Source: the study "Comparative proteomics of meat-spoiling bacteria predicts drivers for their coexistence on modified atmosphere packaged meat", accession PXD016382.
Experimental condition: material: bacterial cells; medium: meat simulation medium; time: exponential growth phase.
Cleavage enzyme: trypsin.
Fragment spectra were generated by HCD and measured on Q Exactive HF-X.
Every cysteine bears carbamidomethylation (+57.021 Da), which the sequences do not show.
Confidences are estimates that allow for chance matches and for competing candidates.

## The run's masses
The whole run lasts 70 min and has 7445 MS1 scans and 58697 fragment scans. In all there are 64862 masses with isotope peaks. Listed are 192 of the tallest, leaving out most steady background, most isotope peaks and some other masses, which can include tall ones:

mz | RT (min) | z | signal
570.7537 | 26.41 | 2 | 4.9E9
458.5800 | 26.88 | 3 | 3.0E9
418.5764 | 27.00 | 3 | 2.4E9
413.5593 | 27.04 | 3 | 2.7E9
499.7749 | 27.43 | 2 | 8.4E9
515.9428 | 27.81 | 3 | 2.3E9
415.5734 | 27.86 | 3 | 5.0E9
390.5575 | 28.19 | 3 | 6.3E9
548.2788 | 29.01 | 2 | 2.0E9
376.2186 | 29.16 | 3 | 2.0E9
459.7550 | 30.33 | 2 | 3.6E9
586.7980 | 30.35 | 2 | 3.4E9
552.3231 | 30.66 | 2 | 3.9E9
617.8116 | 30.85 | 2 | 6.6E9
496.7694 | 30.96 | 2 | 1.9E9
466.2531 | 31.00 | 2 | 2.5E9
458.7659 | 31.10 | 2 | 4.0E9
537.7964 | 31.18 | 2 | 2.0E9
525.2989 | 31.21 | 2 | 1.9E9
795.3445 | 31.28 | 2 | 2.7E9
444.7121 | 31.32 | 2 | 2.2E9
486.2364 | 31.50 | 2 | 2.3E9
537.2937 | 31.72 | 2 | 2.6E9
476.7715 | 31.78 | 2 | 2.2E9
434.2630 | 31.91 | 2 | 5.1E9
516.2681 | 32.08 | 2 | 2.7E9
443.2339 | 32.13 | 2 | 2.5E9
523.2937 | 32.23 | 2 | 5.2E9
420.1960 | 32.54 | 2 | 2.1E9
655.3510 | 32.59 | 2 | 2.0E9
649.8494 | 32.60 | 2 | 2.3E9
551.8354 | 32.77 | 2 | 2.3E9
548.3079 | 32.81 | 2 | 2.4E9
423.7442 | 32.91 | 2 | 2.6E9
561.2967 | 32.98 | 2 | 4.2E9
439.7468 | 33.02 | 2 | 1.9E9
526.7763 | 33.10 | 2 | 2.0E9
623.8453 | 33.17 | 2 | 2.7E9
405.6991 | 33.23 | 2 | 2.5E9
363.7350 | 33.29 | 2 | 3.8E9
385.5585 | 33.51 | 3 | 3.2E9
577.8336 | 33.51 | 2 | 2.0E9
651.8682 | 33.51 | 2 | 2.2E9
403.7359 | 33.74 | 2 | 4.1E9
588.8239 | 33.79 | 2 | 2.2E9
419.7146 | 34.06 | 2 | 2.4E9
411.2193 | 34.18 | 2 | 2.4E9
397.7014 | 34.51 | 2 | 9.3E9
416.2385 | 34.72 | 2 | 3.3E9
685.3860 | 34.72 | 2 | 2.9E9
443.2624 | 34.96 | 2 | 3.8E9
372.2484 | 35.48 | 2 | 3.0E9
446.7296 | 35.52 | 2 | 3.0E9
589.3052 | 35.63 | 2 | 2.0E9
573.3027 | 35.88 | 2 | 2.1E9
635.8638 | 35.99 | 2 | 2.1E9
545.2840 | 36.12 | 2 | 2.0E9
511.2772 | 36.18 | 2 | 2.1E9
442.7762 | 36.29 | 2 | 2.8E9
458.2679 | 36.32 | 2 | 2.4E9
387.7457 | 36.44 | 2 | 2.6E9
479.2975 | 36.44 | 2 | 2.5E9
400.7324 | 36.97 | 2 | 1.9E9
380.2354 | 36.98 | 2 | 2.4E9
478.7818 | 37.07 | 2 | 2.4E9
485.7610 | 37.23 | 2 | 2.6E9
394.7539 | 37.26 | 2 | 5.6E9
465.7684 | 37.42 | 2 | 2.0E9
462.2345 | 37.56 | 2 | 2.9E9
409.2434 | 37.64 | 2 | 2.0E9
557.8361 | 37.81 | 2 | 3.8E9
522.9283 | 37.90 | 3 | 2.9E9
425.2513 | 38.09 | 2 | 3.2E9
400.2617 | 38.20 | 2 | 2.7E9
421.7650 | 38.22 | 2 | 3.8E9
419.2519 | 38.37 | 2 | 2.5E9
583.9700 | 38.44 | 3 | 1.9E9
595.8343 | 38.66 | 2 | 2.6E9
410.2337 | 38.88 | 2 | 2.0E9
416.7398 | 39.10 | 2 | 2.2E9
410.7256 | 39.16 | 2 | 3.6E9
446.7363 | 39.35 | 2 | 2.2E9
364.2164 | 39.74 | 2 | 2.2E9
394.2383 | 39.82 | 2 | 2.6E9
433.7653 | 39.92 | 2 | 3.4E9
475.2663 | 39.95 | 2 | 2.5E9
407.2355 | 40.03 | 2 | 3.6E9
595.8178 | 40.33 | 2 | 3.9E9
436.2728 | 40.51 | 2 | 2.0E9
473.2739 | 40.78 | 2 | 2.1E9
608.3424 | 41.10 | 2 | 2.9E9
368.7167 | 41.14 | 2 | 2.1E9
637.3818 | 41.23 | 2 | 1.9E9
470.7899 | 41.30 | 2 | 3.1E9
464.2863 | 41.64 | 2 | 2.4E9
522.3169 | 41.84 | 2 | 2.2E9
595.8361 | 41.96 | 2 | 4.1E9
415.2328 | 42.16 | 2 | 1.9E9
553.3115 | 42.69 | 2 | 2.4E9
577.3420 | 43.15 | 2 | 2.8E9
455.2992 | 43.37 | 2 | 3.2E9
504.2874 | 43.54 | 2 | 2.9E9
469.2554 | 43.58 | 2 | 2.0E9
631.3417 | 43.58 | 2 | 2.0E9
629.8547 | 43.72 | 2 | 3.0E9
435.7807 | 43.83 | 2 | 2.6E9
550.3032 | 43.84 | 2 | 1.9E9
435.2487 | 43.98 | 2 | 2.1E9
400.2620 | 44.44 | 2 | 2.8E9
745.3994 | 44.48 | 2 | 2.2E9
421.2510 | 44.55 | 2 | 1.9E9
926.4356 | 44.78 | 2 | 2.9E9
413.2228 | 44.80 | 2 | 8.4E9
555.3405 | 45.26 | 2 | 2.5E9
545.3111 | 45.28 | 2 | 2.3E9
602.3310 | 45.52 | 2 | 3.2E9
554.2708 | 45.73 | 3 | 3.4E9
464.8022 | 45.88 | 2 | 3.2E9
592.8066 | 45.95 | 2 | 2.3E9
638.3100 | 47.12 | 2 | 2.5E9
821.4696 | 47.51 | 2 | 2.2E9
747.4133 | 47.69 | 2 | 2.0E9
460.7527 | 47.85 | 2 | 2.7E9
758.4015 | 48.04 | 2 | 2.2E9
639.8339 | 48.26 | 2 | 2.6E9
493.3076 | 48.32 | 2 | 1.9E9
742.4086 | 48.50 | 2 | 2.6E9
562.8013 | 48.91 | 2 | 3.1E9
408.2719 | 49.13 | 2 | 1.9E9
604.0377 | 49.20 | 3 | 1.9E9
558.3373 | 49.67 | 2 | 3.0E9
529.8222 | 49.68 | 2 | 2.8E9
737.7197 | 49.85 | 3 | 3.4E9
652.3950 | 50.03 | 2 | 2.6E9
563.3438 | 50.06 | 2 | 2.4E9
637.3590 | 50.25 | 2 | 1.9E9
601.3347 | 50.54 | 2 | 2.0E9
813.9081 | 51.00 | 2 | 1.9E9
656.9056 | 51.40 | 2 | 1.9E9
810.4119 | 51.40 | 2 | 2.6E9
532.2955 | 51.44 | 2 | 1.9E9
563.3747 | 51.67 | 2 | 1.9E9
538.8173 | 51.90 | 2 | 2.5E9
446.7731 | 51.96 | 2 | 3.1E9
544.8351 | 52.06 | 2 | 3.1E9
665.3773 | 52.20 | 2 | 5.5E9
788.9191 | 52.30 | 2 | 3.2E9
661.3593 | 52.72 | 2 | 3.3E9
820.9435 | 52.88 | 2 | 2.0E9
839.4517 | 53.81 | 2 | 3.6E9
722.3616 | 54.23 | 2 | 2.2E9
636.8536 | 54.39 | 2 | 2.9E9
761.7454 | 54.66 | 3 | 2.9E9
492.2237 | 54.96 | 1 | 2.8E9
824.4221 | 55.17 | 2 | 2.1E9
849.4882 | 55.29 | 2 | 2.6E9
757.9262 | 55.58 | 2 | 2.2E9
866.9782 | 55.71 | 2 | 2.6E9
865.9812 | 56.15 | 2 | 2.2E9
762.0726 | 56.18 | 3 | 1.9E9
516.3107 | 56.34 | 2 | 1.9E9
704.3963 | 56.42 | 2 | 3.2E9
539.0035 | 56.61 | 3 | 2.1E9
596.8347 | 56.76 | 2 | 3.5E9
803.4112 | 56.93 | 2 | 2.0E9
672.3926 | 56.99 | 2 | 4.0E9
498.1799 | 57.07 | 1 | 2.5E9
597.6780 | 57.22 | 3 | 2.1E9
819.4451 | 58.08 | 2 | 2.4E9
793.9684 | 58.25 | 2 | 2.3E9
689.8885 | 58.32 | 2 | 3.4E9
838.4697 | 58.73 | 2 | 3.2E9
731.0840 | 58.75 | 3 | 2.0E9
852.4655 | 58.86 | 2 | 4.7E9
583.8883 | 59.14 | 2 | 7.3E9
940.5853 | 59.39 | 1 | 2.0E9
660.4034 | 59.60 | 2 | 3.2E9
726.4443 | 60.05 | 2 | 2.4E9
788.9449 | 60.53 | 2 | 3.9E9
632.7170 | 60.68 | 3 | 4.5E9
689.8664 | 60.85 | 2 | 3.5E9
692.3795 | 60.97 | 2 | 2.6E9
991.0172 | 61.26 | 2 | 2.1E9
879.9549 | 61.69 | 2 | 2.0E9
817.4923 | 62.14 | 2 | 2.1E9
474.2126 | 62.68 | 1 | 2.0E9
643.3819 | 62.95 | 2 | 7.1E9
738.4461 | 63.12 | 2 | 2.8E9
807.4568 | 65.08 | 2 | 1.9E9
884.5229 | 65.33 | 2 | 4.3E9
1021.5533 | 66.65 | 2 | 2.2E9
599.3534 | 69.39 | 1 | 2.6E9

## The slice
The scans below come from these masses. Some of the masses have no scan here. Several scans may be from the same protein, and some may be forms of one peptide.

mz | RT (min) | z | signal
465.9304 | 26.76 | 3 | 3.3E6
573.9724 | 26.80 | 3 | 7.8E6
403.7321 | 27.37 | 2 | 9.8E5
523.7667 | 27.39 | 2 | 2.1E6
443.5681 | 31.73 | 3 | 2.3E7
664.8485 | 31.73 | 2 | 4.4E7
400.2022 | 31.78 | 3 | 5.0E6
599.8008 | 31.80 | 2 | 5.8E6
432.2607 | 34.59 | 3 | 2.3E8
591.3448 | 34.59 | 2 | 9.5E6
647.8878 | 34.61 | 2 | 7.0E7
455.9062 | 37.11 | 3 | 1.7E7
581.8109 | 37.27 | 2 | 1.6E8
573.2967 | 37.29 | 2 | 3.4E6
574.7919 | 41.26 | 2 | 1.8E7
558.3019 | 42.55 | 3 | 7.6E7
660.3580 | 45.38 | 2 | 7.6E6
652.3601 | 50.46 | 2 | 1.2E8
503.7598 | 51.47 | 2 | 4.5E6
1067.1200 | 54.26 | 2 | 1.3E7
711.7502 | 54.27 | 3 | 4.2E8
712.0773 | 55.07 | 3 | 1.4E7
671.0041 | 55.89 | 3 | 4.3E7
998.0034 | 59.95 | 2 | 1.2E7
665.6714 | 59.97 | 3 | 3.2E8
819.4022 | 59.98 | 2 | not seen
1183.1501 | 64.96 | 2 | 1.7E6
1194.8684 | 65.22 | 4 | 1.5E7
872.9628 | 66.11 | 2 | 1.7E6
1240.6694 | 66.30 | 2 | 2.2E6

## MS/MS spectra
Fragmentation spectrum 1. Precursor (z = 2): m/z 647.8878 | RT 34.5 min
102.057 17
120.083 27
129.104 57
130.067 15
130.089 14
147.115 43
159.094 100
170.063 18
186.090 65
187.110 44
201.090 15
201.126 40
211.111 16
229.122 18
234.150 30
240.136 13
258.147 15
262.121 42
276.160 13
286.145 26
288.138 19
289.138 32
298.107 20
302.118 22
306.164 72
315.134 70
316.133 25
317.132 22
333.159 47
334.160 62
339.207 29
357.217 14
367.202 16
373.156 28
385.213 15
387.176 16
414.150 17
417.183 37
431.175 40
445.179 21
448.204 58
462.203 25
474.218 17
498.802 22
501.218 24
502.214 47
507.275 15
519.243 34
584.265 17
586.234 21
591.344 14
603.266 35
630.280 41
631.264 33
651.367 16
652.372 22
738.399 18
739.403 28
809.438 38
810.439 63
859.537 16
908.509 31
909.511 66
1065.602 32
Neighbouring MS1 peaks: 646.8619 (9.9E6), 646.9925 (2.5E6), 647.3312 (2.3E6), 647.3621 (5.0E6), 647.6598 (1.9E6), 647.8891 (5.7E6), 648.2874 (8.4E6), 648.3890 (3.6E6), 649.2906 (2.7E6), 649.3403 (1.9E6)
Candidates:
- LGGAHAAVITAVSK | 0.90
Ions assigned:
m/z 129.10: y1-H2O
m/z 130.09: y1-NH3
m/z 147.12: y1
m/z 234.15: y2
m/z 498.80: y10++
m/z 507.28: b6
m/z 591.34: y13++
m/z 859.54: y9

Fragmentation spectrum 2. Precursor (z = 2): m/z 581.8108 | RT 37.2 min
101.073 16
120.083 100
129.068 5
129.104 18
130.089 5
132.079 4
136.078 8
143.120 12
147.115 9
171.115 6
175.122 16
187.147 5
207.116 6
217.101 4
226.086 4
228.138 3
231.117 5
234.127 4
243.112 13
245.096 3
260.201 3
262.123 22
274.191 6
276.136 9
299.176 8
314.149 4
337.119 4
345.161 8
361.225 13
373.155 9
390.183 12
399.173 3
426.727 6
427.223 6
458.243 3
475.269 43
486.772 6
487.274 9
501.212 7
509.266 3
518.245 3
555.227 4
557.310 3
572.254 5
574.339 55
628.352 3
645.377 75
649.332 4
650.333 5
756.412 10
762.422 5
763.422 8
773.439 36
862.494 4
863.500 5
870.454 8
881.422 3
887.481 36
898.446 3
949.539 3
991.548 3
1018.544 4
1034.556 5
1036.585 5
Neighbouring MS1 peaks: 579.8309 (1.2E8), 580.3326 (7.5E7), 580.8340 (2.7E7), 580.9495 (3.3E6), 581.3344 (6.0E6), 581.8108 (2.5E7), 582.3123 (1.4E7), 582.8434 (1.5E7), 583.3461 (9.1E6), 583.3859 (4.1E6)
Candidates:
- GAFNQAVNSVR | 0.99
Ions assigned:
m/z 101.07: a2
m/z 120.08: F immonium
m/z 129.07: b2
m/z 143.12: internal AV-CO
m/z 171.12: internal AV
m/z 175.12: y1
m/z 234.13: internal FN-CO
m/z 243.11: internal NQ
m/z 262.12: internal FN
m/z 274.19: y2
m/z 276.14: b3
m/z 299.18: internal QAV
m/z 314.15: internal NQA
m/z 361.23: y3
m/z 373.16: b4-NH3
m/z 390.18: b4
m/z 458.24: y4-NH3
m/z 475.27: y4
m/z 501.21: b5-NH3
m/z 509.27: y9-NH3++
m/z 518.25: b5
m/z 557.31: y5-NH3
m/z 572.25: b6-NH3
m/z 574.34: y5
m/z 628.35: y6-NH3
m/z 645.38: y6
m/z 756.41: y7-NH3
m/z 773.44: y7
m/z 870.45: y8-NH3
m/z 887.48: y8
m/z 1034.56: y9

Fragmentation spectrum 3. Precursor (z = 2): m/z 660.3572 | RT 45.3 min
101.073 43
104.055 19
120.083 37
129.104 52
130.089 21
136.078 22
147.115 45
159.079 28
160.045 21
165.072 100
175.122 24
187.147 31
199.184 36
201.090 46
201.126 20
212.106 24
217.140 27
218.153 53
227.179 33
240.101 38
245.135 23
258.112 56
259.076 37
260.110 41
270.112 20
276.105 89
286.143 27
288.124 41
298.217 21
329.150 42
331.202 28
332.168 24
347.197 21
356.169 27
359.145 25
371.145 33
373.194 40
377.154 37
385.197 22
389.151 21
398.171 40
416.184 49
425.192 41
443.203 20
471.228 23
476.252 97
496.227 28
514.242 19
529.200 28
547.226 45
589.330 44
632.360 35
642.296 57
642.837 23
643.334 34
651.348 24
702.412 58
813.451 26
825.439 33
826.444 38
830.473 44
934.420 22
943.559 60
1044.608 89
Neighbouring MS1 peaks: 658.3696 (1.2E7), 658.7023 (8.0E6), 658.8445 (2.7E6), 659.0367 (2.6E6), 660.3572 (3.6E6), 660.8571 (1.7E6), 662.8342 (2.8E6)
Candidates:
- M(ox)QTLQLIEEAK | 0.99
Ions assigned:
m/z 101.07: Q immonium
m/z 104.06: M immonium
m/z 129.10: y1-H2O
m/z 130.09: y1-NH3
m/z 147.12: y1
m/z 201.13: y2-NH3
m/z 212.11: b2-CH4SO
m/z 218.15: y2
m/z 259.08: b2-NH3
m/z 276.11: b2
m/z 347.20: y3
m/z 359.15: b3-H2O
m/z 377.15: b3
m/z 589.33: y5
m/z 651.35: precursor-H2O++
m/z 702.41: y6
m/z 813.45: y7-NH3
m/z 830.47: y7
m/z 943.56: y8
m/z 1044.61: y9

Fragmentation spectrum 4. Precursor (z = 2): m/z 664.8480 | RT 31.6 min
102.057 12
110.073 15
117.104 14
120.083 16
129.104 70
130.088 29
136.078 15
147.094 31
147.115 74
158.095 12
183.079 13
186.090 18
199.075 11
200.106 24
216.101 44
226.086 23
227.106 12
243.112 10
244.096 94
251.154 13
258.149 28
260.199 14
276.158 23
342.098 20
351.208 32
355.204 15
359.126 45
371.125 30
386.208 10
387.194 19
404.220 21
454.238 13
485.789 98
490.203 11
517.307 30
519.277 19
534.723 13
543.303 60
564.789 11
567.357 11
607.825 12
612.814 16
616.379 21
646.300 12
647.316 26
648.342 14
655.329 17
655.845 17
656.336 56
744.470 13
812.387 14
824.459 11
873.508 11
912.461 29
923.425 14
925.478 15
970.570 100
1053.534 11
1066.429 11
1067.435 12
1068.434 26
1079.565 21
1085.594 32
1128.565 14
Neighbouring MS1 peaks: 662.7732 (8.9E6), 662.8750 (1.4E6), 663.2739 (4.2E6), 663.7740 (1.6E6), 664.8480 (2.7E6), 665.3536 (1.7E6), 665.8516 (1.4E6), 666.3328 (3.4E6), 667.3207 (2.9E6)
Candidates:
- NEDPEKVIQEK | 0.99
Ions assigned:
m/z 102.06: E immonium
m/z 129.10: y1-H2O
m/z 130.09: y1-NH3
m/z 147.12: y1
m/z 216.10: a2
m/z 226.09: b2-H2O
m/z 227.11: internal PE
m/z 244.10: b2
m/z 258.15: y2-H2O
m/z 276.16: y2
m/z 342.10: b3-NH3
m/z 355.20: internal PEK
m/z 359.13: b3
m/z 386.21: y3-H2O
m/z 387.19: y3-NH3
m/z 404.22: y3
m/z 454.24: b8-H2O++
m/z 485.79: y8++
m/z 517.31: y4
m/z 543.30: y9++
m/z 567.36: internal PEKVI
m/z 607.83: y10++
m/z 616.38: y5
m/z 655.85: precursor-H2O++
m/z 656.34: precursor-NH3++
m/z 744.47: y6
m/z 812.39: b7
m/z 873.51: y7
m/z 925.48: b8
m/z 970.57: y8
m/z 1053.53: b9
m/z 1085.59: y9

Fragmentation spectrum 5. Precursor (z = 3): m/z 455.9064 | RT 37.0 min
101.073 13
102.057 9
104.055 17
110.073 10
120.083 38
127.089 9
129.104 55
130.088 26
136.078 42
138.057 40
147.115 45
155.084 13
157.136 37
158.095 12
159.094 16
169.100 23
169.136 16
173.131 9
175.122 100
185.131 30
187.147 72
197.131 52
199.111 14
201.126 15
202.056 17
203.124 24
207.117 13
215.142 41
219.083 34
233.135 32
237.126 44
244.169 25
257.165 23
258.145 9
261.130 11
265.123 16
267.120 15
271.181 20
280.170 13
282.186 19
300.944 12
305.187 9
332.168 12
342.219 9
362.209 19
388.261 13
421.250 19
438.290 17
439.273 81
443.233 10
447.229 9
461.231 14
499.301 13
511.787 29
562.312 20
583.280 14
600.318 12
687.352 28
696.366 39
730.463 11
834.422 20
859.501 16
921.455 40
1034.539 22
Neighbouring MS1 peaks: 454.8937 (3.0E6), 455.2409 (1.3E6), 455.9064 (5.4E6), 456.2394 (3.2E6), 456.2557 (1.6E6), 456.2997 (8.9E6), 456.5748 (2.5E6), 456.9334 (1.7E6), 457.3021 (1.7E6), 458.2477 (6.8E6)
Candidates:
- IAM(ox)LSFSTHGSAK | 0.99
Ions assigned:
m/z 104.06: M immonium
m/z 110.07: H immonium
m/z 120.08: F immonium
m/z 129.10: y1-H2O
m/z 130.09: y1-NH3
m/z 147.12: y1
m/z 157.14: a2
m/z 185.13: b2
m/z 201.13: y2-NH3
m/z 305.19: y3
m/z 332.17: b3
m/z 362.21: y4
m/z 461.23: y9++
m/z 600.32: y6
m/z 687.35: y7
m/z 834.42: y8
m/z 921.46: y9
m/z 1034.54: y10

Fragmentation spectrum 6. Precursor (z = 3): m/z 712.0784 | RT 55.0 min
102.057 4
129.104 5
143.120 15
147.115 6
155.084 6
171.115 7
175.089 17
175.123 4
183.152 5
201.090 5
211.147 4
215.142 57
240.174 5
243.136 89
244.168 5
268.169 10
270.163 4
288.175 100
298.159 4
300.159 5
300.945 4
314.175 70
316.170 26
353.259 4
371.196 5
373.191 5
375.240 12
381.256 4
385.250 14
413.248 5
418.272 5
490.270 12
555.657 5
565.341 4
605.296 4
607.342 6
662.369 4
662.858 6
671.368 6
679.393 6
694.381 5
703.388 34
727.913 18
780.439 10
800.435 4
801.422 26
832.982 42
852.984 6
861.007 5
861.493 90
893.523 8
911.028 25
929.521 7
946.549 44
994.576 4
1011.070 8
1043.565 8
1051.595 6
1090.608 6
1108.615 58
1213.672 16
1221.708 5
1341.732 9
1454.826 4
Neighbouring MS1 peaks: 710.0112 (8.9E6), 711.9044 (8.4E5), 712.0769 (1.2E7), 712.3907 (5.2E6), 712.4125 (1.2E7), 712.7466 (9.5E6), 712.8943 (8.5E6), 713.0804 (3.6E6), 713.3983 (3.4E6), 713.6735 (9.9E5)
Candidates:
- LEAVGPILQGLNKPVN(deam)DLSR | 0.95
Ions assigned:
m/z 102.06: E immonium
m/z 143.12: internal AV-CO
m/z 155.08: internal GP
m/z 171.12: internal AV
m/z 175.12: y1
m/z 183.15: internal PI-CO
m/z 201.09: internal EA
m/z 211.15: internal PI
m/z 215.14: a2
m/z 243.14: b2
m/z 268.17: internal GPI
m/z 300.16: internal EAV
m/z 314.18: b3
m/z 375.24: y3
m/z 381.26: internal GPIL
m/z 385.25: a4
m/z 413.25: b4
m/z 490.27: y4
m/z 605.30: y5
m/z 607.34: y11++
m/z 662.37: y12-H2O++
m/z 662.86: y12-NH3++
m/z 671.37: y12++
m/z 727.91: y13++
m/z 801.42: y7
m/z 832.98: y15++
m/z 852.98: y16-NH3++
m/z 861.49: y16++
m/z 911.03: y17++
m/z 929.52: y8
m/z 946.55: y18++
m/z 1011.07: y19++
m/z 1043.57: y9
m/z 1213.67: y11
m/z 1341.73: y12
m/z 1454.83: y13

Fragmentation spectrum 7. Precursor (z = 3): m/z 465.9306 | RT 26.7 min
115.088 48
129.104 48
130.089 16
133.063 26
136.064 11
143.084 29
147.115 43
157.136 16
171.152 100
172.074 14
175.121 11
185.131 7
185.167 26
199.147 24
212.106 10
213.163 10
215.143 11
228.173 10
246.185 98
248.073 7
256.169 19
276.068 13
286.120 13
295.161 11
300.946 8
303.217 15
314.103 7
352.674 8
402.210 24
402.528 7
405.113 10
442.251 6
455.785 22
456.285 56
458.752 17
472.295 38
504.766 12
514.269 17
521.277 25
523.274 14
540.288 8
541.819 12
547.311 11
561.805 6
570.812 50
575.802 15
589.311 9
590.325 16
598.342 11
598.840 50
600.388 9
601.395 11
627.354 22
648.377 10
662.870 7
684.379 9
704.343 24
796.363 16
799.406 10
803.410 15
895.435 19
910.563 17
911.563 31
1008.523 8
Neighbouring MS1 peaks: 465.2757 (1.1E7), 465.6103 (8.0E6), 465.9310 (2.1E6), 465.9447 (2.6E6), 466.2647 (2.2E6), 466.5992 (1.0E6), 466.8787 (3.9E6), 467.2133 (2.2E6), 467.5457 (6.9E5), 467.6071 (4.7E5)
Candidates:
- AAIVNKDHSVDVK | 0.99
Ions assigned:
m/z 115.09: a2
m/z 129.10: y1-H2O
m/z 130.09: y1-NH3
m/z 143.08: b2
m/z 147.12: y1
m/z 228.17: a3
m/z 246.19: y2
m/z 256.17: b3
m/z 442.25: y12+++
m/z 521.28: y9++
m/z 547.31: y5
m/z 561.81: y10-H2O++
m/z 570.81: y10++
m/z 575.80: b11++
m/z 627.35: y11++
m/z 662.87: y12++
m/z 684.38: y6
m/z 799.41: y7

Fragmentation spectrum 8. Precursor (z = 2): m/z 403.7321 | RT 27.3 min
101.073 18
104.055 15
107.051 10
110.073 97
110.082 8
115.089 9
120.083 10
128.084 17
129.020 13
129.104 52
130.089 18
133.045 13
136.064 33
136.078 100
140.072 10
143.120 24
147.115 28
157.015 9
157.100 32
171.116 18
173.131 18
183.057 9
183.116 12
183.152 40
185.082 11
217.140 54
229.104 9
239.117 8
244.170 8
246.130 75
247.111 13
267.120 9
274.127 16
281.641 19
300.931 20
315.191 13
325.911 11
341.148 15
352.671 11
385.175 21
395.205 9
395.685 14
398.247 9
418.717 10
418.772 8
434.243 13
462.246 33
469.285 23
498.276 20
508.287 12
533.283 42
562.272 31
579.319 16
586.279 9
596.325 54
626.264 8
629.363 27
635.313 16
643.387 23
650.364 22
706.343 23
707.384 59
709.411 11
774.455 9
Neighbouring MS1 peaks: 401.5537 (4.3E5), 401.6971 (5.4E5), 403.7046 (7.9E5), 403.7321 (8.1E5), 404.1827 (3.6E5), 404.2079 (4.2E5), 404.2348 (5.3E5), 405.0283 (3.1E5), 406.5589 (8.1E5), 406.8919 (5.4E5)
Candidates:
- VGAALM(ox)TK | 0.99
Ions assigned:
m/z 104.06: M immonium
m/z 129.10: a2
m/z 130.09: y1-NH3
m/z 147.12: y1
m/z 157.10: b2
m/z 395.21: y3
m/z 508.29: y4
m/z 643.39: y7-CH4SO
m/z 650.36: y6
m/z 707.38: y7

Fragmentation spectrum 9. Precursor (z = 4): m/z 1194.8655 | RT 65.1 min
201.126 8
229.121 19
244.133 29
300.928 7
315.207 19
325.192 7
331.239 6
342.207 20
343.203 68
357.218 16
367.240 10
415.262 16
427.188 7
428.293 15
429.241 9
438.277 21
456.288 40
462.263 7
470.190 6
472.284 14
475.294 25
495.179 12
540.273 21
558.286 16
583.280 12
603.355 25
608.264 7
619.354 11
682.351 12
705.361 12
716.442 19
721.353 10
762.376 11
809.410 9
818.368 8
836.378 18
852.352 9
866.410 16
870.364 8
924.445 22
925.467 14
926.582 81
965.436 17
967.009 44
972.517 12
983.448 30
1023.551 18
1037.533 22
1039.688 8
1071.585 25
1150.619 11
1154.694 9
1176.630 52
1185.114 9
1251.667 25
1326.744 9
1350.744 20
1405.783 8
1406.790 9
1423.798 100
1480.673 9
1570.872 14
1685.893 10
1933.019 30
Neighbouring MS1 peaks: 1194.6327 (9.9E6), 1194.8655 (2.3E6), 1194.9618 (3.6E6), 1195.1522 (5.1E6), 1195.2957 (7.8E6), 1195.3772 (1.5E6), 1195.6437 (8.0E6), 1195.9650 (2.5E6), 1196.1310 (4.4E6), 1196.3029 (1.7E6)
Candidates: no peptide assigned

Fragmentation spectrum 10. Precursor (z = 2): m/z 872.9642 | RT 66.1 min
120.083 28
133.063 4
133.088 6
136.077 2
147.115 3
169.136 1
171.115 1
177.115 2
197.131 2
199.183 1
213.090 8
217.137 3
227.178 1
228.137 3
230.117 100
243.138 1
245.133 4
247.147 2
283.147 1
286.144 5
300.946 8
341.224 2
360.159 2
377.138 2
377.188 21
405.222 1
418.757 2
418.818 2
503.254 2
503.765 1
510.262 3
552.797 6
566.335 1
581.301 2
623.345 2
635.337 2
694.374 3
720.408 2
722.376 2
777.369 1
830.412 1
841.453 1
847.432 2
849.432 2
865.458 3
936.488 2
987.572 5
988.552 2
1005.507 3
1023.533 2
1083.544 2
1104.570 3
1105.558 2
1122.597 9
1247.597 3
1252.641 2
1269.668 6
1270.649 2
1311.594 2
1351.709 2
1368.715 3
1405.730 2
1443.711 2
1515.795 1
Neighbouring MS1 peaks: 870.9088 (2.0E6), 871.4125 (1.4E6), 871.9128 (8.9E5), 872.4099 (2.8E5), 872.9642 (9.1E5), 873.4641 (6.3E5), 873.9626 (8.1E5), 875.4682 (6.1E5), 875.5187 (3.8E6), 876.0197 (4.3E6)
Candidates:
- APDSPLLGNASVFVFPN | 0.99
Ions assigned:
m/z 120.08: F immonium
m/z 133.06: y1
m/z 171.12: internal LG
m/z 199.18: internal LL-CO
m/z 213.09: y2-NH3
m/z 217.14: internal FP-CO
m/z 227.18: internal LL
m/z 230.12: y2
m/z 245.13: internal FP
m/z 247.15: internal VF
m/z 360.16: y3-NH3
m/z 377.19: y3
m/z 405.22: internal ASVF
m/z 510.26: internal PDSPL
m/z 566.34: internal PLLGNA
m/z 581.30: b6
m/z 623.35: internal PDSPLL
m/z 694.37: b7
m/z 847.43: b9-H2O
m/z 865.46: b9
m/z 936.49: b10
m/z 1005.51: b11-H2O
m/z 1023.53: b11
m/z 1104.57: b12-H2O
m/z 1105.56: b12-NH3
m/z 1122.60: b12
m/z 1252.64: b13-NH3
m/z 1269.67: b13
m/z 1351.71: b14-NH3
m/z 1368.72: b14
m/z 1515.80: b15

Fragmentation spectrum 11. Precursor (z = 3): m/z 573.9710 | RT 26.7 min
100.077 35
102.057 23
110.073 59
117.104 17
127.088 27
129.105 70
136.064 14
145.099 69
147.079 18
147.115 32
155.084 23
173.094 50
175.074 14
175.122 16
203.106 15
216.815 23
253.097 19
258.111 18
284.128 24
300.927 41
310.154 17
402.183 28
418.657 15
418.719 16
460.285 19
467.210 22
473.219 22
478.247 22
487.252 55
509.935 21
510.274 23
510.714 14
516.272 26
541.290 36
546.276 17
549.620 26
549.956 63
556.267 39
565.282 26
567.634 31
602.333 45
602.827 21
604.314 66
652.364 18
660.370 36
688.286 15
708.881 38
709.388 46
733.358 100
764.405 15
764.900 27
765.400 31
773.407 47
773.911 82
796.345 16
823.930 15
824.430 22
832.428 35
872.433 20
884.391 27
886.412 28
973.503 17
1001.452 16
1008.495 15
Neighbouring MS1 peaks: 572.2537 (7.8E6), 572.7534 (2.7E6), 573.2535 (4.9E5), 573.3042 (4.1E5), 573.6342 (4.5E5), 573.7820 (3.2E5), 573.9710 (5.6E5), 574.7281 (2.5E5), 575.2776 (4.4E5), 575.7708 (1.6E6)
Candidates: unassigned

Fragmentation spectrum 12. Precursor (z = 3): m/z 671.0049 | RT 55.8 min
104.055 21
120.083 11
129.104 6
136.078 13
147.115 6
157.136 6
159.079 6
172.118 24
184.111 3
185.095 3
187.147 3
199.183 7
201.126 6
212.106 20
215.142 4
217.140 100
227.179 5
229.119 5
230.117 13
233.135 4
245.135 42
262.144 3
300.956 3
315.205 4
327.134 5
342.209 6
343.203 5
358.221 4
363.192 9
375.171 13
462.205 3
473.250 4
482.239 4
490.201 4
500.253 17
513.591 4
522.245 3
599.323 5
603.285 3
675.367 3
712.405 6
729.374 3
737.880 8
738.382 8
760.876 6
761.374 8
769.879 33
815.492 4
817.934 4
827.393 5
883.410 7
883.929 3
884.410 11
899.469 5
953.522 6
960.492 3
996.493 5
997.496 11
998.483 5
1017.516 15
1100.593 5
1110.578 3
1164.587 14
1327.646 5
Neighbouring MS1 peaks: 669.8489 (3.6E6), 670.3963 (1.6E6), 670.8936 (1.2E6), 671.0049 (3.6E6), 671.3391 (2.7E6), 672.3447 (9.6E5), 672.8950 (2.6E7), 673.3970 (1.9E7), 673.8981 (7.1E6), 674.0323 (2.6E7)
Candidates:
- MLLDPNYFGTM(ox)LVHTDK | 0.99
Ions assigned:
m/z 104.06: M immonium
m/z 120.08: F immonium
m/z 129.10: y1-H2O
m/z 136.08: Y immonium
m/z 147.12: y1
m/z 159.08: internal GT
m/z 184.11: internal PN-CO
m/z 199.18: internal LL-CO
m/z 212.11: internal PN
m/z 217.14: a2
m/z 227.18: internal LL
m/z 245.14: b2
m/z 262.14: y2
m/z 327.13: internal DPN
m/z 342.21: internal LLD
m/z 358.22: b3
m/z 363.19: y3
m/z 375.17: internal PNY
m/z 473.25: b4
m/z 482.24: y4-H2O
m/z 490.20: internal DPNY
m/z 500.25: y4
m/z 522.25: internal PNYF
m/z 599.32: y5
m/z 712.41: y6
m/z 737.88: y13-CH4SO++
m/z 738.38: y13-CH4SO++ M+1
m/z 760.88: y13-H2O++
m/z 761.37: y13-H2O++ M+1
m/z 769.88: y13++
m/z 827.39: y14++
m/z 883.93: y15++
m/z 953.52: y9-CH4SO
m/z 960.49: y8
m/z 1017.52: y9
m/z 1100.59: y10-CH4SO
m/z 1164.59: y10
m/z 1327.65: y11

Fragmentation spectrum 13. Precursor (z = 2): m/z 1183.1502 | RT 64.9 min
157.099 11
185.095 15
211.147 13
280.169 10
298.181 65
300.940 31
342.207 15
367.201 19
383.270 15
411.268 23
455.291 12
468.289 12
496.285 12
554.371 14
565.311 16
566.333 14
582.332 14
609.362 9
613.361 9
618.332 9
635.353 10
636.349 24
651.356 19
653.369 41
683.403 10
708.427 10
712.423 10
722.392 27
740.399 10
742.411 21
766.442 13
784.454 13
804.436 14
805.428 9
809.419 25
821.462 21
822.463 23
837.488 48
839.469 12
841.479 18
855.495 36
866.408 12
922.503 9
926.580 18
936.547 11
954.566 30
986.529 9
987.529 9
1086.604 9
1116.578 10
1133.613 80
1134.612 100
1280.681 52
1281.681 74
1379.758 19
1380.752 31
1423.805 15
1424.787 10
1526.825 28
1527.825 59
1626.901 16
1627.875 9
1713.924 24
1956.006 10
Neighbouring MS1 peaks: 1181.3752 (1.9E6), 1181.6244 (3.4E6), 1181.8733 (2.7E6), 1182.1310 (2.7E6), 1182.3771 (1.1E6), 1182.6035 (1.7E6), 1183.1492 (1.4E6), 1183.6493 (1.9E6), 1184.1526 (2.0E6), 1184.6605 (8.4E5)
Candidates:
- SPLLGNASVFVFPNLSAGNIGYK | 0.99
Ions assigned:
m/z 157.10: a2
m/z 185.10: b2
m/z 280.17: b3-H2O
m/z 298.18: b3
m/z 367.20: y3
m/z 383.27: a4
m/z 411.27: b4
m/z 468.29: b5
m/z 565.31: b6-NH3
m/z 566.33: internal PLLGNA
m/z 582.33: b6
m/z 635.35: b7-H2O
m/z 636.35: b7-NH3
m/z 651.36: y6
m/z 653.37: b7
m/z 722.39: y7
m/z 740.40: b8
m/z 804.44: y15-H2O++
m/z 809.42: y8
m/z 821.46: b9-H2O
m/z 822.46: b9-H2O M+1
m/z 839.47: b9
m/z 922.50: y9
m/z 986.53: b10
m/z 987.53: b10 M+1
m/z 1116.58: y11-NH3
m/z 1133.61: y11
m/z 1134.61: y11 M+1
m/z 1280.68: y12
m/z 1281.68: y12 M+1
m/z 1379.76: y13
m/z 1380.75: y13 M+1
m/z 1526.83: y14
m/z 1626.90: b16-NH3

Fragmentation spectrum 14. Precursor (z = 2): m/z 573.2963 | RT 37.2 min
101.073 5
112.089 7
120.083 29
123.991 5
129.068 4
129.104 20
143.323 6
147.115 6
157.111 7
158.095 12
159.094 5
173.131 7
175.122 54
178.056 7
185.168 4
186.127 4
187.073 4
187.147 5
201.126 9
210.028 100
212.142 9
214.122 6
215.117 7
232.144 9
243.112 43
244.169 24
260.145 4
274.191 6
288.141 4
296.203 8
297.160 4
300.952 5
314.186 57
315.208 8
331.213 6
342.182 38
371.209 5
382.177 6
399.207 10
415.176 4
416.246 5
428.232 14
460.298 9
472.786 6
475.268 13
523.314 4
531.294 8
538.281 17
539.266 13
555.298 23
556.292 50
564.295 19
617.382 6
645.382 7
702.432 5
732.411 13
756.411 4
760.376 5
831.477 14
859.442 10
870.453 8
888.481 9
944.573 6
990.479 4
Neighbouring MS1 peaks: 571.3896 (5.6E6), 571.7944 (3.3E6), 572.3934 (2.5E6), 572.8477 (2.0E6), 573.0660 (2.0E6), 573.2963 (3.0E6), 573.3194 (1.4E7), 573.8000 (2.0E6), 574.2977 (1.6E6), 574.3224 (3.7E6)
Candidates:
- GAFN(-nh3)QAVNSVR | 0.20
- GAFNQ(-nh3)AVNSVR | 0.20
Localization is not certain.
Ions assigned for the leading candidate:
m/z 101.07: a2
m/z 112.09: R-NH3 immonium
m/z 120.08: F immonium
m/z 129.07: b2
m/z 157.11: y1-H2O
m/z 158.10: y1-NH3
m/z 175.12: y1
m/z 274.19: y2
m/z 314.19: y6-H2O++
m/z 475.27: y4
m/z 564.30: precursor-H2O++
m/z 645.38: y6
m/z 756.41: y7-NH3
m/z 870.45: y8

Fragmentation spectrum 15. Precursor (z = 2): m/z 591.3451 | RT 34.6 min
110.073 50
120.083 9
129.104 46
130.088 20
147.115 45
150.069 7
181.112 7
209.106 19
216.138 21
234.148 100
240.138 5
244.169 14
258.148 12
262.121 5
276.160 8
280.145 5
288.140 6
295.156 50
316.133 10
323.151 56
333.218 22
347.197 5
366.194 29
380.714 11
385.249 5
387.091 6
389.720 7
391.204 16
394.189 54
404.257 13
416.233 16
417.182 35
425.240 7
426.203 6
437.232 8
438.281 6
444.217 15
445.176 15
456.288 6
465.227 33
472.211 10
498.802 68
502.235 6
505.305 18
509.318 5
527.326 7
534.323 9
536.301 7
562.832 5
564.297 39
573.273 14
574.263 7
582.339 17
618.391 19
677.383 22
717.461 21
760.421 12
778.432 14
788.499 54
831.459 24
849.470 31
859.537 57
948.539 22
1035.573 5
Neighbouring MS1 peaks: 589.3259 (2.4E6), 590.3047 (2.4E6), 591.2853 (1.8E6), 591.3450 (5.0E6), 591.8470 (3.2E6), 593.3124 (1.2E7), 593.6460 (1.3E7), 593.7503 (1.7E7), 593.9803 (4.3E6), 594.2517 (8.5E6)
Against scan 1, the neutral mass is about 113.09 Da lighter. The two peak together, so the shorter may have broken off the longer in the ion source. Recurring here: scan 1's y1, y2, y9 and y10++. Shifted by that mass: that scan's b6 to 394.19 (b5 here).
Candidates:
- GGAHAAVITAVSK | 0.99
Ions assigned:
m/z 110.07: H immonium
m/z 129.10: y1-H2O
m/z 130.09: y1-NH3
m/z 147.12: y1
m/z 181.11: internal AH-CO
m/z 209.11: internal AH
m/z 216.14: y2-H2O
m/z 234.15: y2
m/z 240.14: internal AVS-H2O
m/z 258.15: internal AVS
m/z 280.15: internal AHA
m/z 295.16: a4
m/z 323.15: b4
m/z 333.22: y3
m/z 366.19: a5
m/z 380.71: b9-H2O++
m/z 385.25: internal AVIT
m/z 389.72: b9++
m/z 394.19: b5
m/z 404.26: y4
m/z 416.23: b10-H2O++
m/z 425.24: b10++
m/z 437.23: a6
m/z 465.23: b6
m/z 498.80: y10++
m/z 505.31: y5
m/z 534.32: y11++
m/z 536.30: a7
m/z 562.83: y12++
m/z 564.30: b7
m/z 582.34: precursor-H2O++
m/z 618.39: y6
m/z 677.38: b8
m/z 717.46: y7
m/z 760.42: b9-H2O
m/z 778.43: b9
m/z 788.50: y8
m/z 831.46: b10-H2O
m/z 849.47: b10
m/z 859.54: y9
m/z 948.54: b11
m/z 1035.57: b12

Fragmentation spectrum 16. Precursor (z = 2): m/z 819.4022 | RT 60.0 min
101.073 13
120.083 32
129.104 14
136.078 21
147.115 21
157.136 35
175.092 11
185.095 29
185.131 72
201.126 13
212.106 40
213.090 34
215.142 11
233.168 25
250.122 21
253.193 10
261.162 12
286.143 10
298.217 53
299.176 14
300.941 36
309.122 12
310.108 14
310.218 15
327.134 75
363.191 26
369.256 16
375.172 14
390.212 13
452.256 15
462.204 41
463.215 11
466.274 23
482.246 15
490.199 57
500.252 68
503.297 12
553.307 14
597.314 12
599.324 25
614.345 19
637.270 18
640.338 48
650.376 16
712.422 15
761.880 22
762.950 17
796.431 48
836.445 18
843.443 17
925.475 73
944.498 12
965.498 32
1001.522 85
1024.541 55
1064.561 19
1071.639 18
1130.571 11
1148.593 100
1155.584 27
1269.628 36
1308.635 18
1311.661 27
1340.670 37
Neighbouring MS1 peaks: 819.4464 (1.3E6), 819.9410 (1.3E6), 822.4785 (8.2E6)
Compared with scan 12, the neutral mass is about 373.20 Da lighter. Shared peaks include that scan's y1, y3, y4 and y5.
Candidates:
- DPNYFGTMLVHTDK | 0.99
Ions assigned:
m/z 120.08: F immonium
m/z 129.10: y1-H2O
m/z 136.08: Y immonium
m/z 147.12: y1
m/z 185.10: a2
m/z 213.09: b2
m/z 309.12: b3-H2O
m/z 310.11: b3-NH3
m/z 327.13: b3
m/z 363.19: y3
m/z 375.17: internal PNY
m/z 462.20: a4
m/z 482.25: y4-H2O
m/z 490.20: b4
m/z 500.25: y4
m/z 599.32: y5
m/z 637.27: b5
m/z 761.88: y13++
m/z 843.44: y7
m/z 944.50: y8
m/z 1001.52: y9
m/z 1130.57: y10-H2O
m/z 1148.59: y10
m/z 1311.66: y11

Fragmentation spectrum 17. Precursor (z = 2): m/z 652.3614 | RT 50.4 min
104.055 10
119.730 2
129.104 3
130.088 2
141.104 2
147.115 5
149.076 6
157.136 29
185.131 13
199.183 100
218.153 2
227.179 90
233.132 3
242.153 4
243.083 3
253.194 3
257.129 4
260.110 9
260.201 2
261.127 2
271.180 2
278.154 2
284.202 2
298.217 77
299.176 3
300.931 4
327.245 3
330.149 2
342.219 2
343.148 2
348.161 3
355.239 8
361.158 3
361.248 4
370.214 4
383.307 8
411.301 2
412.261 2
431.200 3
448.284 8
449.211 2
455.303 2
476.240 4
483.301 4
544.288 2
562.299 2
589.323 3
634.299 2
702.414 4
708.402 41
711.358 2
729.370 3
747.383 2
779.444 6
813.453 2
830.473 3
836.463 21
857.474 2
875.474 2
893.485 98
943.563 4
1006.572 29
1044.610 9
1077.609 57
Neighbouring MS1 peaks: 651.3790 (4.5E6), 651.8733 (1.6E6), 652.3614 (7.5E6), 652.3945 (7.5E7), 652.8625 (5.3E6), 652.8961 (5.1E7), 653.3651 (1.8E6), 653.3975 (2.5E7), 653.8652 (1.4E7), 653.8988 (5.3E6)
Relative to scan 3, the neutral mass is about 15.99 Da lighter. Recurring here: scan 3's y1, y2, y5, y6, y7, y8 and y9. Moved by the same mass: that scan's b2 to 260.11, b3 to 361.16.
Candidates:
- MQTLQLIEEAK | 0.90
Ions assigned:
m/z 104.06: M immonium
m/z 129.10: y1-H2O
m/z 130.09: y1-NH3
m/z 147.12: y1
m/z 218.15: y2
m/z 243.08: b2-NH3
m/z 260.11: b2
m/z 343.15: b3-H2O
m/z 361.16: b3
m/z 476.24: y4
m/z 589.32: y5
m/z 702.41: y6
m/z 813.45: y7-NH3
m/z 830.47: y7
m/z 943.56: y8
m/z 1044.61: y9
Probable second peptide in the scan: LIAIGGAPYSTLK/2 at m/z 652.39, with b2 227.18, y2 260.20, b3 298.22, y3 361.25, b4 411.30, y4 448.28, y6 708.40, y7 779.44, y8 836.46, y9 893.49, y10 1006.57, y11 1077.61

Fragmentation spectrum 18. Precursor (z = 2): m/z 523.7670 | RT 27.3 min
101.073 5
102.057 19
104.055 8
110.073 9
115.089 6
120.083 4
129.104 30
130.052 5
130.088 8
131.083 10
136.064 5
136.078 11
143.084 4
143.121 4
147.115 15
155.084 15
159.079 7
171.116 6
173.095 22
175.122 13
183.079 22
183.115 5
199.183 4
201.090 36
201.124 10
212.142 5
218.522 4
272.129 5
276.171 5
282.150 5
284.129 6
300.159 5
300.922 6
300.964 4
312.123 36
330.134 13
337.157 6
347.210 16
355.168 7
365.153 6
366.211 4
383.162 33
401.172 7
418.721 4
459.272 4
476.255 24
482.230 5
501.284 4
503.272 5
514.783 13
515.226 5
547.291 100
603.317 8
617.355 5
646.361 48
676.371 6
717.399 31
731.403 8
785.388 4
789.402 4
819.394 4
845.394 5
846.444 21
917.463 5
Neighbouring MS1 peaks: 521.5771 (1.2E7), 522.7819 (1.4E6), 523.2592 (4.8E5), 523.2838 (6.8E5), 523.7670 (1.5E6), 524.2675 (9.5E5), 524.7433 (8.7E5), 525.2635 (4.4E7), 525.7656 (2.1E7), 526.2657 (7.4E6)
Candidates:
- EAEAVAEATR | 0.99
Ions assigned:
m/z 102.06: a1
m/z 143.12: internal AV-CO
m/z 171.12: internal AV
m/z 173.10: a2
m/z 175.12: y1
m/z 183.08: b2-H2O
m/z 201.09: b2
m/z 272.13: internal AEA
m/z 276.17: y2
m/z 282.15: internal EAV-H2O
m/z 300.16: internal EAV
m/z 312.12: b3-H2O
m/z 330.13: b3
m/z 347.21: y3
m/z 383.16: b4-H2O
m/z 401.17: b4
m/z 476.26: y4
m/z 482.23: b5-H2O
m/z 547.29: y5
m/z 646.36: y6
m/z 717.40: y7
m/z 846.44: y8

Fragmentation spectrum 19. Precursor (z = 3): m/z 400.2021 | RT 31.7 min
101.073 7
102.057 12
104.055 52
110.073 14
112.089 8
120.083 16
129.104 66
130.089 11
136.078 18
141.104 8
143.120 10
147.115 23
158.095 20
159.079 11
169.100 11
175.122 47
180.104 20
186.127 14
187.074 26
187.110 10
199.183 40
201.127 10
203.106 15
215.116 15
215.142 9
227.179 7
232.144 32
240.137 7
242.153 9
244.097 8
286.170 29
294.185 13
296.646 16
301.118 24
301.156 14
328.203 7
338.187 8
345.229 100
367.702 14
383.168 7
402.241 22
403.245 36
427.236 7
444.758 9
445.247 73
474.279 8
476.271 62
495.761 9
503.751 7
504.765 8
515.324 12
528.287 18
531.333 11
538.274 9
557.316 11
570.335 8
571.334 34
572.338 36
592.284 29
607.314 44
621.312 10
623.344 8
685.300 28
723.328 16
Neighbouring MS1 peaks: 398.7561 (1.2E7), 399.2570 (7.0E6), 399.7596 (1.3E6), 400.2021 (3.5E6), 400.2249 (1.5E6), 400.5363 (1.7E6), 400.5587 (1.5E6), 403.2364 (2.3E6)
Candidates:
- KTSGAM(ox)MMLGR | 0.99
Ions assigned:
m/z 104.06: M immonium
m/z 112.09: R-NH3 immonium
m/z 158.10: y1-NH3
m/z 175.12: y1
m/z 215.12: y2-NH3
m/z 232.14: y2
m/z 296.65: b6++
m/z 328.20: y3-NH3
m/z 345.23: y3
m/z 427.24: b5-H2O
m/z 445.25: b5
m/z 476.27: y4
m/z 528.29: b6-CH4SO
m/z 592.28: b6
m/z 607.31: y5
m/z 723.33: b7

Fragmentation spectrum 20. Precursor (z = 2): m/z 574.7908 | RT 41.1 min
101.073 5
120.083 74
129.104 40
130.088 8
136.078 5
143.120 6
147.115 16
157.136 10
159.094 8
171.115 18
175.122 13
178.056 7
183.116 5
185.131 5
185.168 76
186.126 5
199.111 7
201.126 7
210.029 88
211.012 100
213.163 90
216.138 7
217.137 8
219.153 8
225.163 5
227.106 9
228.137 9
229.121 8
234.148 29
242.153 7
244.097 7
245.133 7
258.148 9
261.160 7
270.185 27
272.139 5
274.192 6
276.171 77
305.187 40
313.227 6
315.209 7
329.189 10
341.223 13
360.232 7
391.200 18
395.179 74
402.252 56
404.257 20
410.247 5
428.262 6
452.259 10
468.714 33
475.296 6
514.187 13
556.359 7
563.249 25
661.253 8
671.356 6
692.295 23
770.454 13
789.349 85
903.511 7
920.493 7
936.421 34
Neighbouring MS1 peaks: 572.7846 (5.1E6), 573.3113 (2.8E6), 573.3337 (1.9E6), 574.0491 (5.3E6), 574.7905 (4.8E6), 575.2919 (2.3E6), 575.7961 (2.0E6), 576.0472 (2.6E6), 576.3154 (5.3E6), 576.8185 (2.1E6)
Candidates:
- IVFPEGN(deam)DTR | 0.98
Ions assigned:
m/z 120.08: F immonium
m/z 175.12: y1
m/z 185.17: a2
m/z 199.11: internal PE-CO
m/z 213.16: b2
m/z 217.14: internal FP-CO
m/z 227.11: internal PE
m/z 245.13: internal FP
m/z 276.17: y2
m/z 360.23: b3
m/z 391.20: y3
m/z 395.18: y7++
m/z 468.71: y8++
m/z 514.19: internal PEGN(deam)D
m/z 563.25: y5
m/z 692.30: y6
m/z 789.35: y7
m/z 936.42: y8

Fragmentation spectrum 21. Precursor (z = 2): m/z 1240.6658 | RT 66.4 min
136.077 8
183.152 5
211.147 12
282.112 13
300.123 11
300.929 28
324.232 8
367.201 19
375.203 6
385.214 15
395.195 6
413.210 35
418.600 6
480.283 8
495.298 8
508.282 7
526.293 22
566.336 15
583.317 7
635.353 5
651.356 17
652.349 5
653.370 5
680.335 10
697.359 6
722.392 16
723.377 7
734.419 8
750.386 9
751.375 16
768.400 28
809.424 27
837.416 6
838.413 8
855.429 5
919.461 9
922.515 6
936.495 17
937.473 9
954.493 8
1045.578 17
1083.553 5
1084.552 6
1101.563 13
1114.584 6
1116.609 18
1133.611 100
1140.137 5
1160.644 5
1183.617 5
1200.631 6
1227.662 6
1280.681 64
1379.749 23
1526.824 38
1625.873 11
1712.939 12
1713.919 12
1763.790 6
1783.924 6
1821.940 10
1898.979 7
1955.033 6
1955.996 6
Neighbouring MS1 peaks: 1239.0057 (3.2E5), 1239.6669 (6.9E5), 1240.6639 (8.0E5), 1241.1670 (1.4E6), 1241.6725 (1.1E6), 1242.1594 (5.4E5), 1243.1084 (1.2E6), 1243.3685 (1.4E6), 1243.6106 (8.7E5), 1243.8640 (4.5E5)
Compared with scan 13, the neutral mass is about 115.03 Da heavier. The peaks in common include that scan's y6, y7, y8, y9, y11, y12, y13 and y14. Shifted by that mass: that scan's b2 to 300.12 (b3 here), b3 to 413.21 (b4 here), b4 to 526.29 (b5 here), b5 to 583.32 (b6 here), b6 to 697.36 (b7 here).
Candidates:
- DSPLLGNASVFVFPNLSAGNIGYK | 0.99
Ions assigned:
m/z 136.08: Y immonium
m/z 183.15: internal PL-CO
m/z 211.15: internal PL
m/z 282.11: b3-H2O
m/z 300.12: b3
m/z 324.23: internal PLL
m/z 367.20: y3
m/z 385.21: a4
m/z 395.20: b4-H2O
m/z 413.21: b4
m/z 480.28: y4
m/z 495.30: internal PLLGN
m/z 508.28: b5-H2O
m/z 526.29: b5
m/z 566.34: internal PLLGNA
m/z 583.32: b6
m/z 651.36: y6
m/z 680.34: b7-NH3
m/z 697.36: b7
m/z 722.39: y7
m/z 750.39: b8-H2O
m/z 751.38: b8-NH3
m/z 768.40: b8
m/z 809.42: y8
m/z 837.42: b9-H2O
m/z 838.41: b9-NH3
m/z 855.43: b9
m/z 922.52: y9
m/z 936.50: b10-H2O
m/z 937.47: b10-NH3
m/z 954.49: b10
m/z 1083.55: b11-H2O
m/z 1084.55: b11-NH3
m/z 1101.56: b11
m/z 1133.61: y11
m/z 1183.62: b12-NH3
m/z 1200.63: b12
m/z 1280.68: y12
m/z 1379.75: y13
m/z 1526.82: y14
m/z 1625.87: y15
m/z 1712.94: y16
m/z 1955.03: y19

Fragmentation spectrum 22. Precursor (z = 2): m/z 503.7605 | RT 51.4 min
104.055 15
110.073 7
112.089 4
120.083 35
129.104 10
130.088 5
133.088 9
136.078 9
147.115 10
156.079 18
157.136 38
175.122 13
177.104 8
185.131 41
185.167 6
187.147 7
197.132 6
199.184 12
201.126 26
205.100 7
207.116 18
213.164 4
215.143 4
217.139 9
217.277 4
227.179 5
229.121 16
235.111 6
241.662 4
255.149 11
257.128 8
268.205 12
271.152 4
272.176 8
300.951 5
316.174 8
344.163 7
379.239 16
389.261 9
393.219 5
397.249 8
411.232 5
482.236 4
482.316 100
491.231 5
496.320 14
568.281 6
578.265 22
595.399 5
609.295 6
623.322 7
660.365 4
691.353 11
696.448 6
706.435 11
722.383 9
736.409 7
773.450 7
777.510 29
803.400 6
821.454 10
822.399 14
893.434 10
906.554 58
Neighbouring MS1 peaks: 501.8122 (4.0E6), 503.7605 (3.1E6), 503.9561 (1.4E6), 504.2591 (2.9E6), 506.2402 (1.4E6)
Candidates:
- IAMLSFSTH | 0.99
Ions assigned:
m/z 104.06: M immonium
m/z 110.07: H immonium
m/z 120.08: F immonium
m/z 156.08: y1
m/z 157.14: a2
m/z 185.13: b2
m/z 257.13: y2
m/z 316.17: b3
m/z 344.16: y3
m/z 491.23: y4
m/z 578.27: y5
m/z 691.35: y6
m/z 822.40: y7
m/z 893.43: y8

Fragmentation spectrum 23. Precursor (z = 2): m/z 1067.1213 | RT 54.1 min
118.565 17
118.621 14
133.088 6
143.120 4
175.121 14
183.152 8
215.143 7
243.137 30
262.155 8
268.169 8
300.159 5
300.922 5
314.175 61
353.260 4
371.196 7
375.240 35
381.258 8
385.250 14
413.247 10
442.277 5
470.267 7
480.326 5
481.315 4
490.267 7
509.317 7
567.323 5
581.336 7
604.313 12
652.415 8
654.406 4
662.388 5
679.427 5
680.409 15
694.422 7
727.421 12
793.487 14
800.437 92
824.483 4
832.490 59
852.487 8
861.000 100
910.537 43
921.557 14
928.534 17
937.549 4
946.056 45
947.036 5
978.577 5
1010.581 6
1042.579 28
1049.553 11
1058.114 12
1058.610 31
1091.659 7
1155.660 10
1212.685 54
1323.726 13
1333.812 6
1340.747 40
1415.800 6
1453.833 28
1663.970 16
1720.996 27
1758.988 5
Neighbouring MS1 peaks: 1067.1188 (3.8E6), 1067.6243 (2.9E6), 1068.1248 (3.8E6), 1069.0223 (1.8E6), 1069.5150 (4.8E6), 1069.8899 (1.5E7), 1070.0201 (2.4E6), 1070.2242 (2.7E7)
Relative to scan 6, this peptide measures about 0.99 Da lighter. Shared peaks include scan 6's b2, b3, b4, y1, y3 and y4. Moved by the same mass: scan 6's y5 to 604.31, y7 to 800.44, y8 to 928.53, y9 to 1042.58, y11 to 1212.69.
Candidates:
- LEAVGPILQGLNKPVNDLSR | 0.99
Ions assigned:
m/z 175.12: y1
m/z 215.14: a2
m/z 243.14: b2
m/z 262.16: y2
m/z 268.17: internal GPI
m/z 300.16: internal EAV
m/z 314.18: b3
m/z 375.24: y3
m/z 381.26: internal GPIL
m/z 385.25: a4
m/z 413.25: b4
m/z 470.27: b5
m/z 490.27: y4
m/z 509.32: internal PILQG
m/z 567.32: b6
m/z 604.31: y5
m/z 652.42: a7
m/z 680.41: b7
m/z 727.42: y13++
m/z 793.49: b8
m/z 800.44: y7
m/z 832.49: y15++
m/z 852.49: y16-NH3++
m/z 861.00: y16++
m/z 910.54: y17++
m/z 921.56: b9
m/z 928.53: y8
m/z 937.55: y18-NH3++
m/z 946.06: y18++
m/z 978.58: b10
m/z 1010.58: y19++
m/z 1042.58: y9
m/z 1058.11: precursor-H2O++
m/z 1058.61: precursor-NH3++
m/z 1091.66: b11
m/z 1155.66: y10
m/z 1212.69: y11
m/z 1323.73: y12-NH3
m/z 1333.81: b13
m/z 1340.75: y12
m/z 1453.83: y13
m/z 1663.97: y15
m/z 1721.00: y16
m/z 1758.99: b17

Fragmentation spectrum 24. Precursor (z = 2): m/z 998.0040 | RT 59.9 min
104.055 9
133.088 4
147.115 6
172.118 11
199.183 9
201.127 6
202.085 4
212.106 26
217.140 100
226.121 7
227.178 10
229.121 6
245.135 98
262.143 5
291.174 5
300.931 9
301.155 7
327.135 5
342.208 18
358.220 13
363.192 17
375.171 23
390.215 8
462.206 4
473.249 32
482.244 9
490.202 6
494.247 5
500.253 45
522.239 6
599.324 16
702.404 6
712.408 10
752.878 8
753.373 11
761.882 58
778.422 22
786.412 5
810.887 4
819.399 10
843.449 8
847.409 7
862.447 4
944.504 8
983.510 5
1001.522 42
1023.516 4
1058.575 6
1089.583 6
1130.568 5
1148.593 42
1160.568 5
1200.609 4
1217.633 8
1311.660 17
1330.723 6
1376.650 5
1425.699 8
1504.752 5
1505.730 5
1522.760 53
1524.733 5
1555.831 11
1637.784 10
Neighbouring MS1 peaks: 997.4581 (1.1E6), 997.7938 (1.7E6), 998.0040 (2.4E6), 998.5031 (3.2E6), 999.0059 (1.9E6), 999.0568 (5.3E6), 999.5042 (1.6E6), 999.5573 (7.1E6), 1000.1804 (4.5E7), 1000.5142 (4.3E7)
Against scan 12, this peptide measures about 16.00 Da lighter. Recurring here: scan 12's b3, b4, y1, y2, y3, y4, y5 and y6. Shifted by that mass, divided by the ion's charge: that scan's y8 to 944.50, y9 to 1001.52, y10 to 1148.59, y11 to 1311.66, y13++ to 761.88.
Candidates:
- MLLDPNYFGTMLVHTDK | 0.99
Ions assigned:
m/z 104.06: M immonium
m/z 147.12: y1
m/z 199.18: internal LL-CO
m/z 201.13: internal LD-CO
m/z 212.11: internal PN
m/z 217.14: a2
m/z 227.18: internal LL
m/z 229.12: internal LD
m/z 245.14: b2
m/z 262.14: y2
m/z 327.14: internal DPN
m/z 342.21: internal LLD
m/z 358.22: b3
m/z 363.19: y3
m/z 375.17: internal PNY
m/z 473.25: b4
m/z 482.24: y4-H2O
m/z 490.20: internal DPNY
m/z 500.25: y4
m/z 522.24: internal PNYF
m/z 599.32: y5
m/z 712.41: y6
m/z 752.88: y13-H2O++
m/z 753.37: y13-NH3++
m/z 761.88: y13++
m/z 810.89: y14-NH3++
m/z 819.40: y14++
m/z 843.45: y7
m/z 847.41: b7
m/z 944.50: y8
m/z 983.51: y9-H2O
m/z 1001.52: y9
m/z 1148.59: y10
m/z 1311.66: y11
m/z 1425.70: y12
m/z 1504.75: y13-H2O
m/z 1505.73: y13-NH3
m/z 1522.76: y13
m/z 1637.78: y14

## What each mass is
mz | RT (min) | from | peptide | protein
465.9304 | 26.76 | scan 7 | AAIVNKDHSVDVK | adhP
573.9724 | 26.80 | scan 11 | unknown | -
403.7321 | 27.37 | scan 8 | VGAALM(ox)TK | cdd
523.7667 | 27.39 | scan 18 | EAEAVAEATR | pta
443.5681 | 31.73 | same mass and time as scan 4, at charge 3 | NEDPEKVIQEK | adhP
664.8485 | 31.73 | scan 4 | NEDPEKVIQEK | adhP
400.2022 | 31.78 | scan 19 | KTSGAM(ox)MMLGR | pta
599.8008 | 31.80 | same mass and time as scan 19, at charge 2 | KTSGAM(ox)MMLGR | pta
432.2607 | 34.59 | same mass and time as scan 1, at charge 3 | LGGAHAAVITAVSK | adhP
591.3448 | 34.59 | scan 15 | GGAHAAVITAVSK | adhP
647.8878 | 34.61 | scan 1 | LGGAHAAVITAVSK | adhP
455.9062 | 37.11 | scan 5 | IAM(ox)LSFSTHGSAK | pta
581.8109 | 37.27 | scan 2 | GAFNQAVNSVR | adhP
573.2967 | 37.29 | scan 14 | GAFN(-nh3)QAVNSVR (only a guess) | adhP, if the peptide is right
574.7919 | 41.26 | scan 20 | IVFPEGN(deam)DTR | pta
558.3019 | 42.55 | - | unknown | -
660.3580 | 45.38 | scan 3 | M(ox)QTLQLIEEAK | cdd
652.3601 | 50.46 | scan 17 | MQTLQLIEEAK | cdd
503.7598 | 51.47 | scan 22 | IAMLSFSTH | pta
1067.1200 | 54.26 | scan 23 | LEAVGPILQGLNKPVNDLSR | pta
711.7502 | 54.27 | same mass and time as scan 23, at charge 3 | LEAVGPILQGLNKPVNDLSR | pta
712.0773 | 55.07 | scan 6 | LEAVGPILQGLNKPVN(deam)DLSR | pta
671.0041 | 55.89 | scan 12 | MLLDPNYFGTM(ox)LVHTDK | pta
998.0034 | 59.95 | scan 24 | MLLDPNYFGTMLVHTDK | pta
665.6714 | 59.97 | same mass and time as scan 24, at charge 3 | MLLDPNYFGTMLVHTDK | pta
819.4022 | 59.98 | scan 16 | DPNYFGTMLVHTDK | pta
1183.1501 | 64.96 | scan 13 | SPLLGNASVFVFPNLSAGNIGYK | pta
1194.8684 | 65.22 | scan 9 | unknown | -
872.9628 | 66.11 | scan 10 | APDSPLLGNASVFVFPN | pta
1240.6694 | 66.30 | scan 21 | DSPLLGNASVFVFPNLSAGNIGYK | pta

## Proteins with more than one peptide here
- Scans 1, 2, 4, 7 and 15: 5 peptides of Alcohol dehydrogenase (adhP, A0A2X0PXZ1). These scans cover residues 5-17 and 217-252 of its 338 residues. Scan 14 may belong here too.
- Scans 3, 8 and 17: 2 peptides of Cytidine deaminase (cdd, A0A1D2LUU6). These scans cover residues 1-11 and 26-33 of its 131 residues.
- Scans 5, 6, 10, 12, 13, 16, 18, 19, 20, 21, 22, 23 and 24: 11 peptides of Phosphate acetyltransferase (pta, A0A1D2L2U4). These scans cover residues 19-28, 101-117, 148-158, 198-210, 213-222, 252-277 and 285-304 of its 325 residues.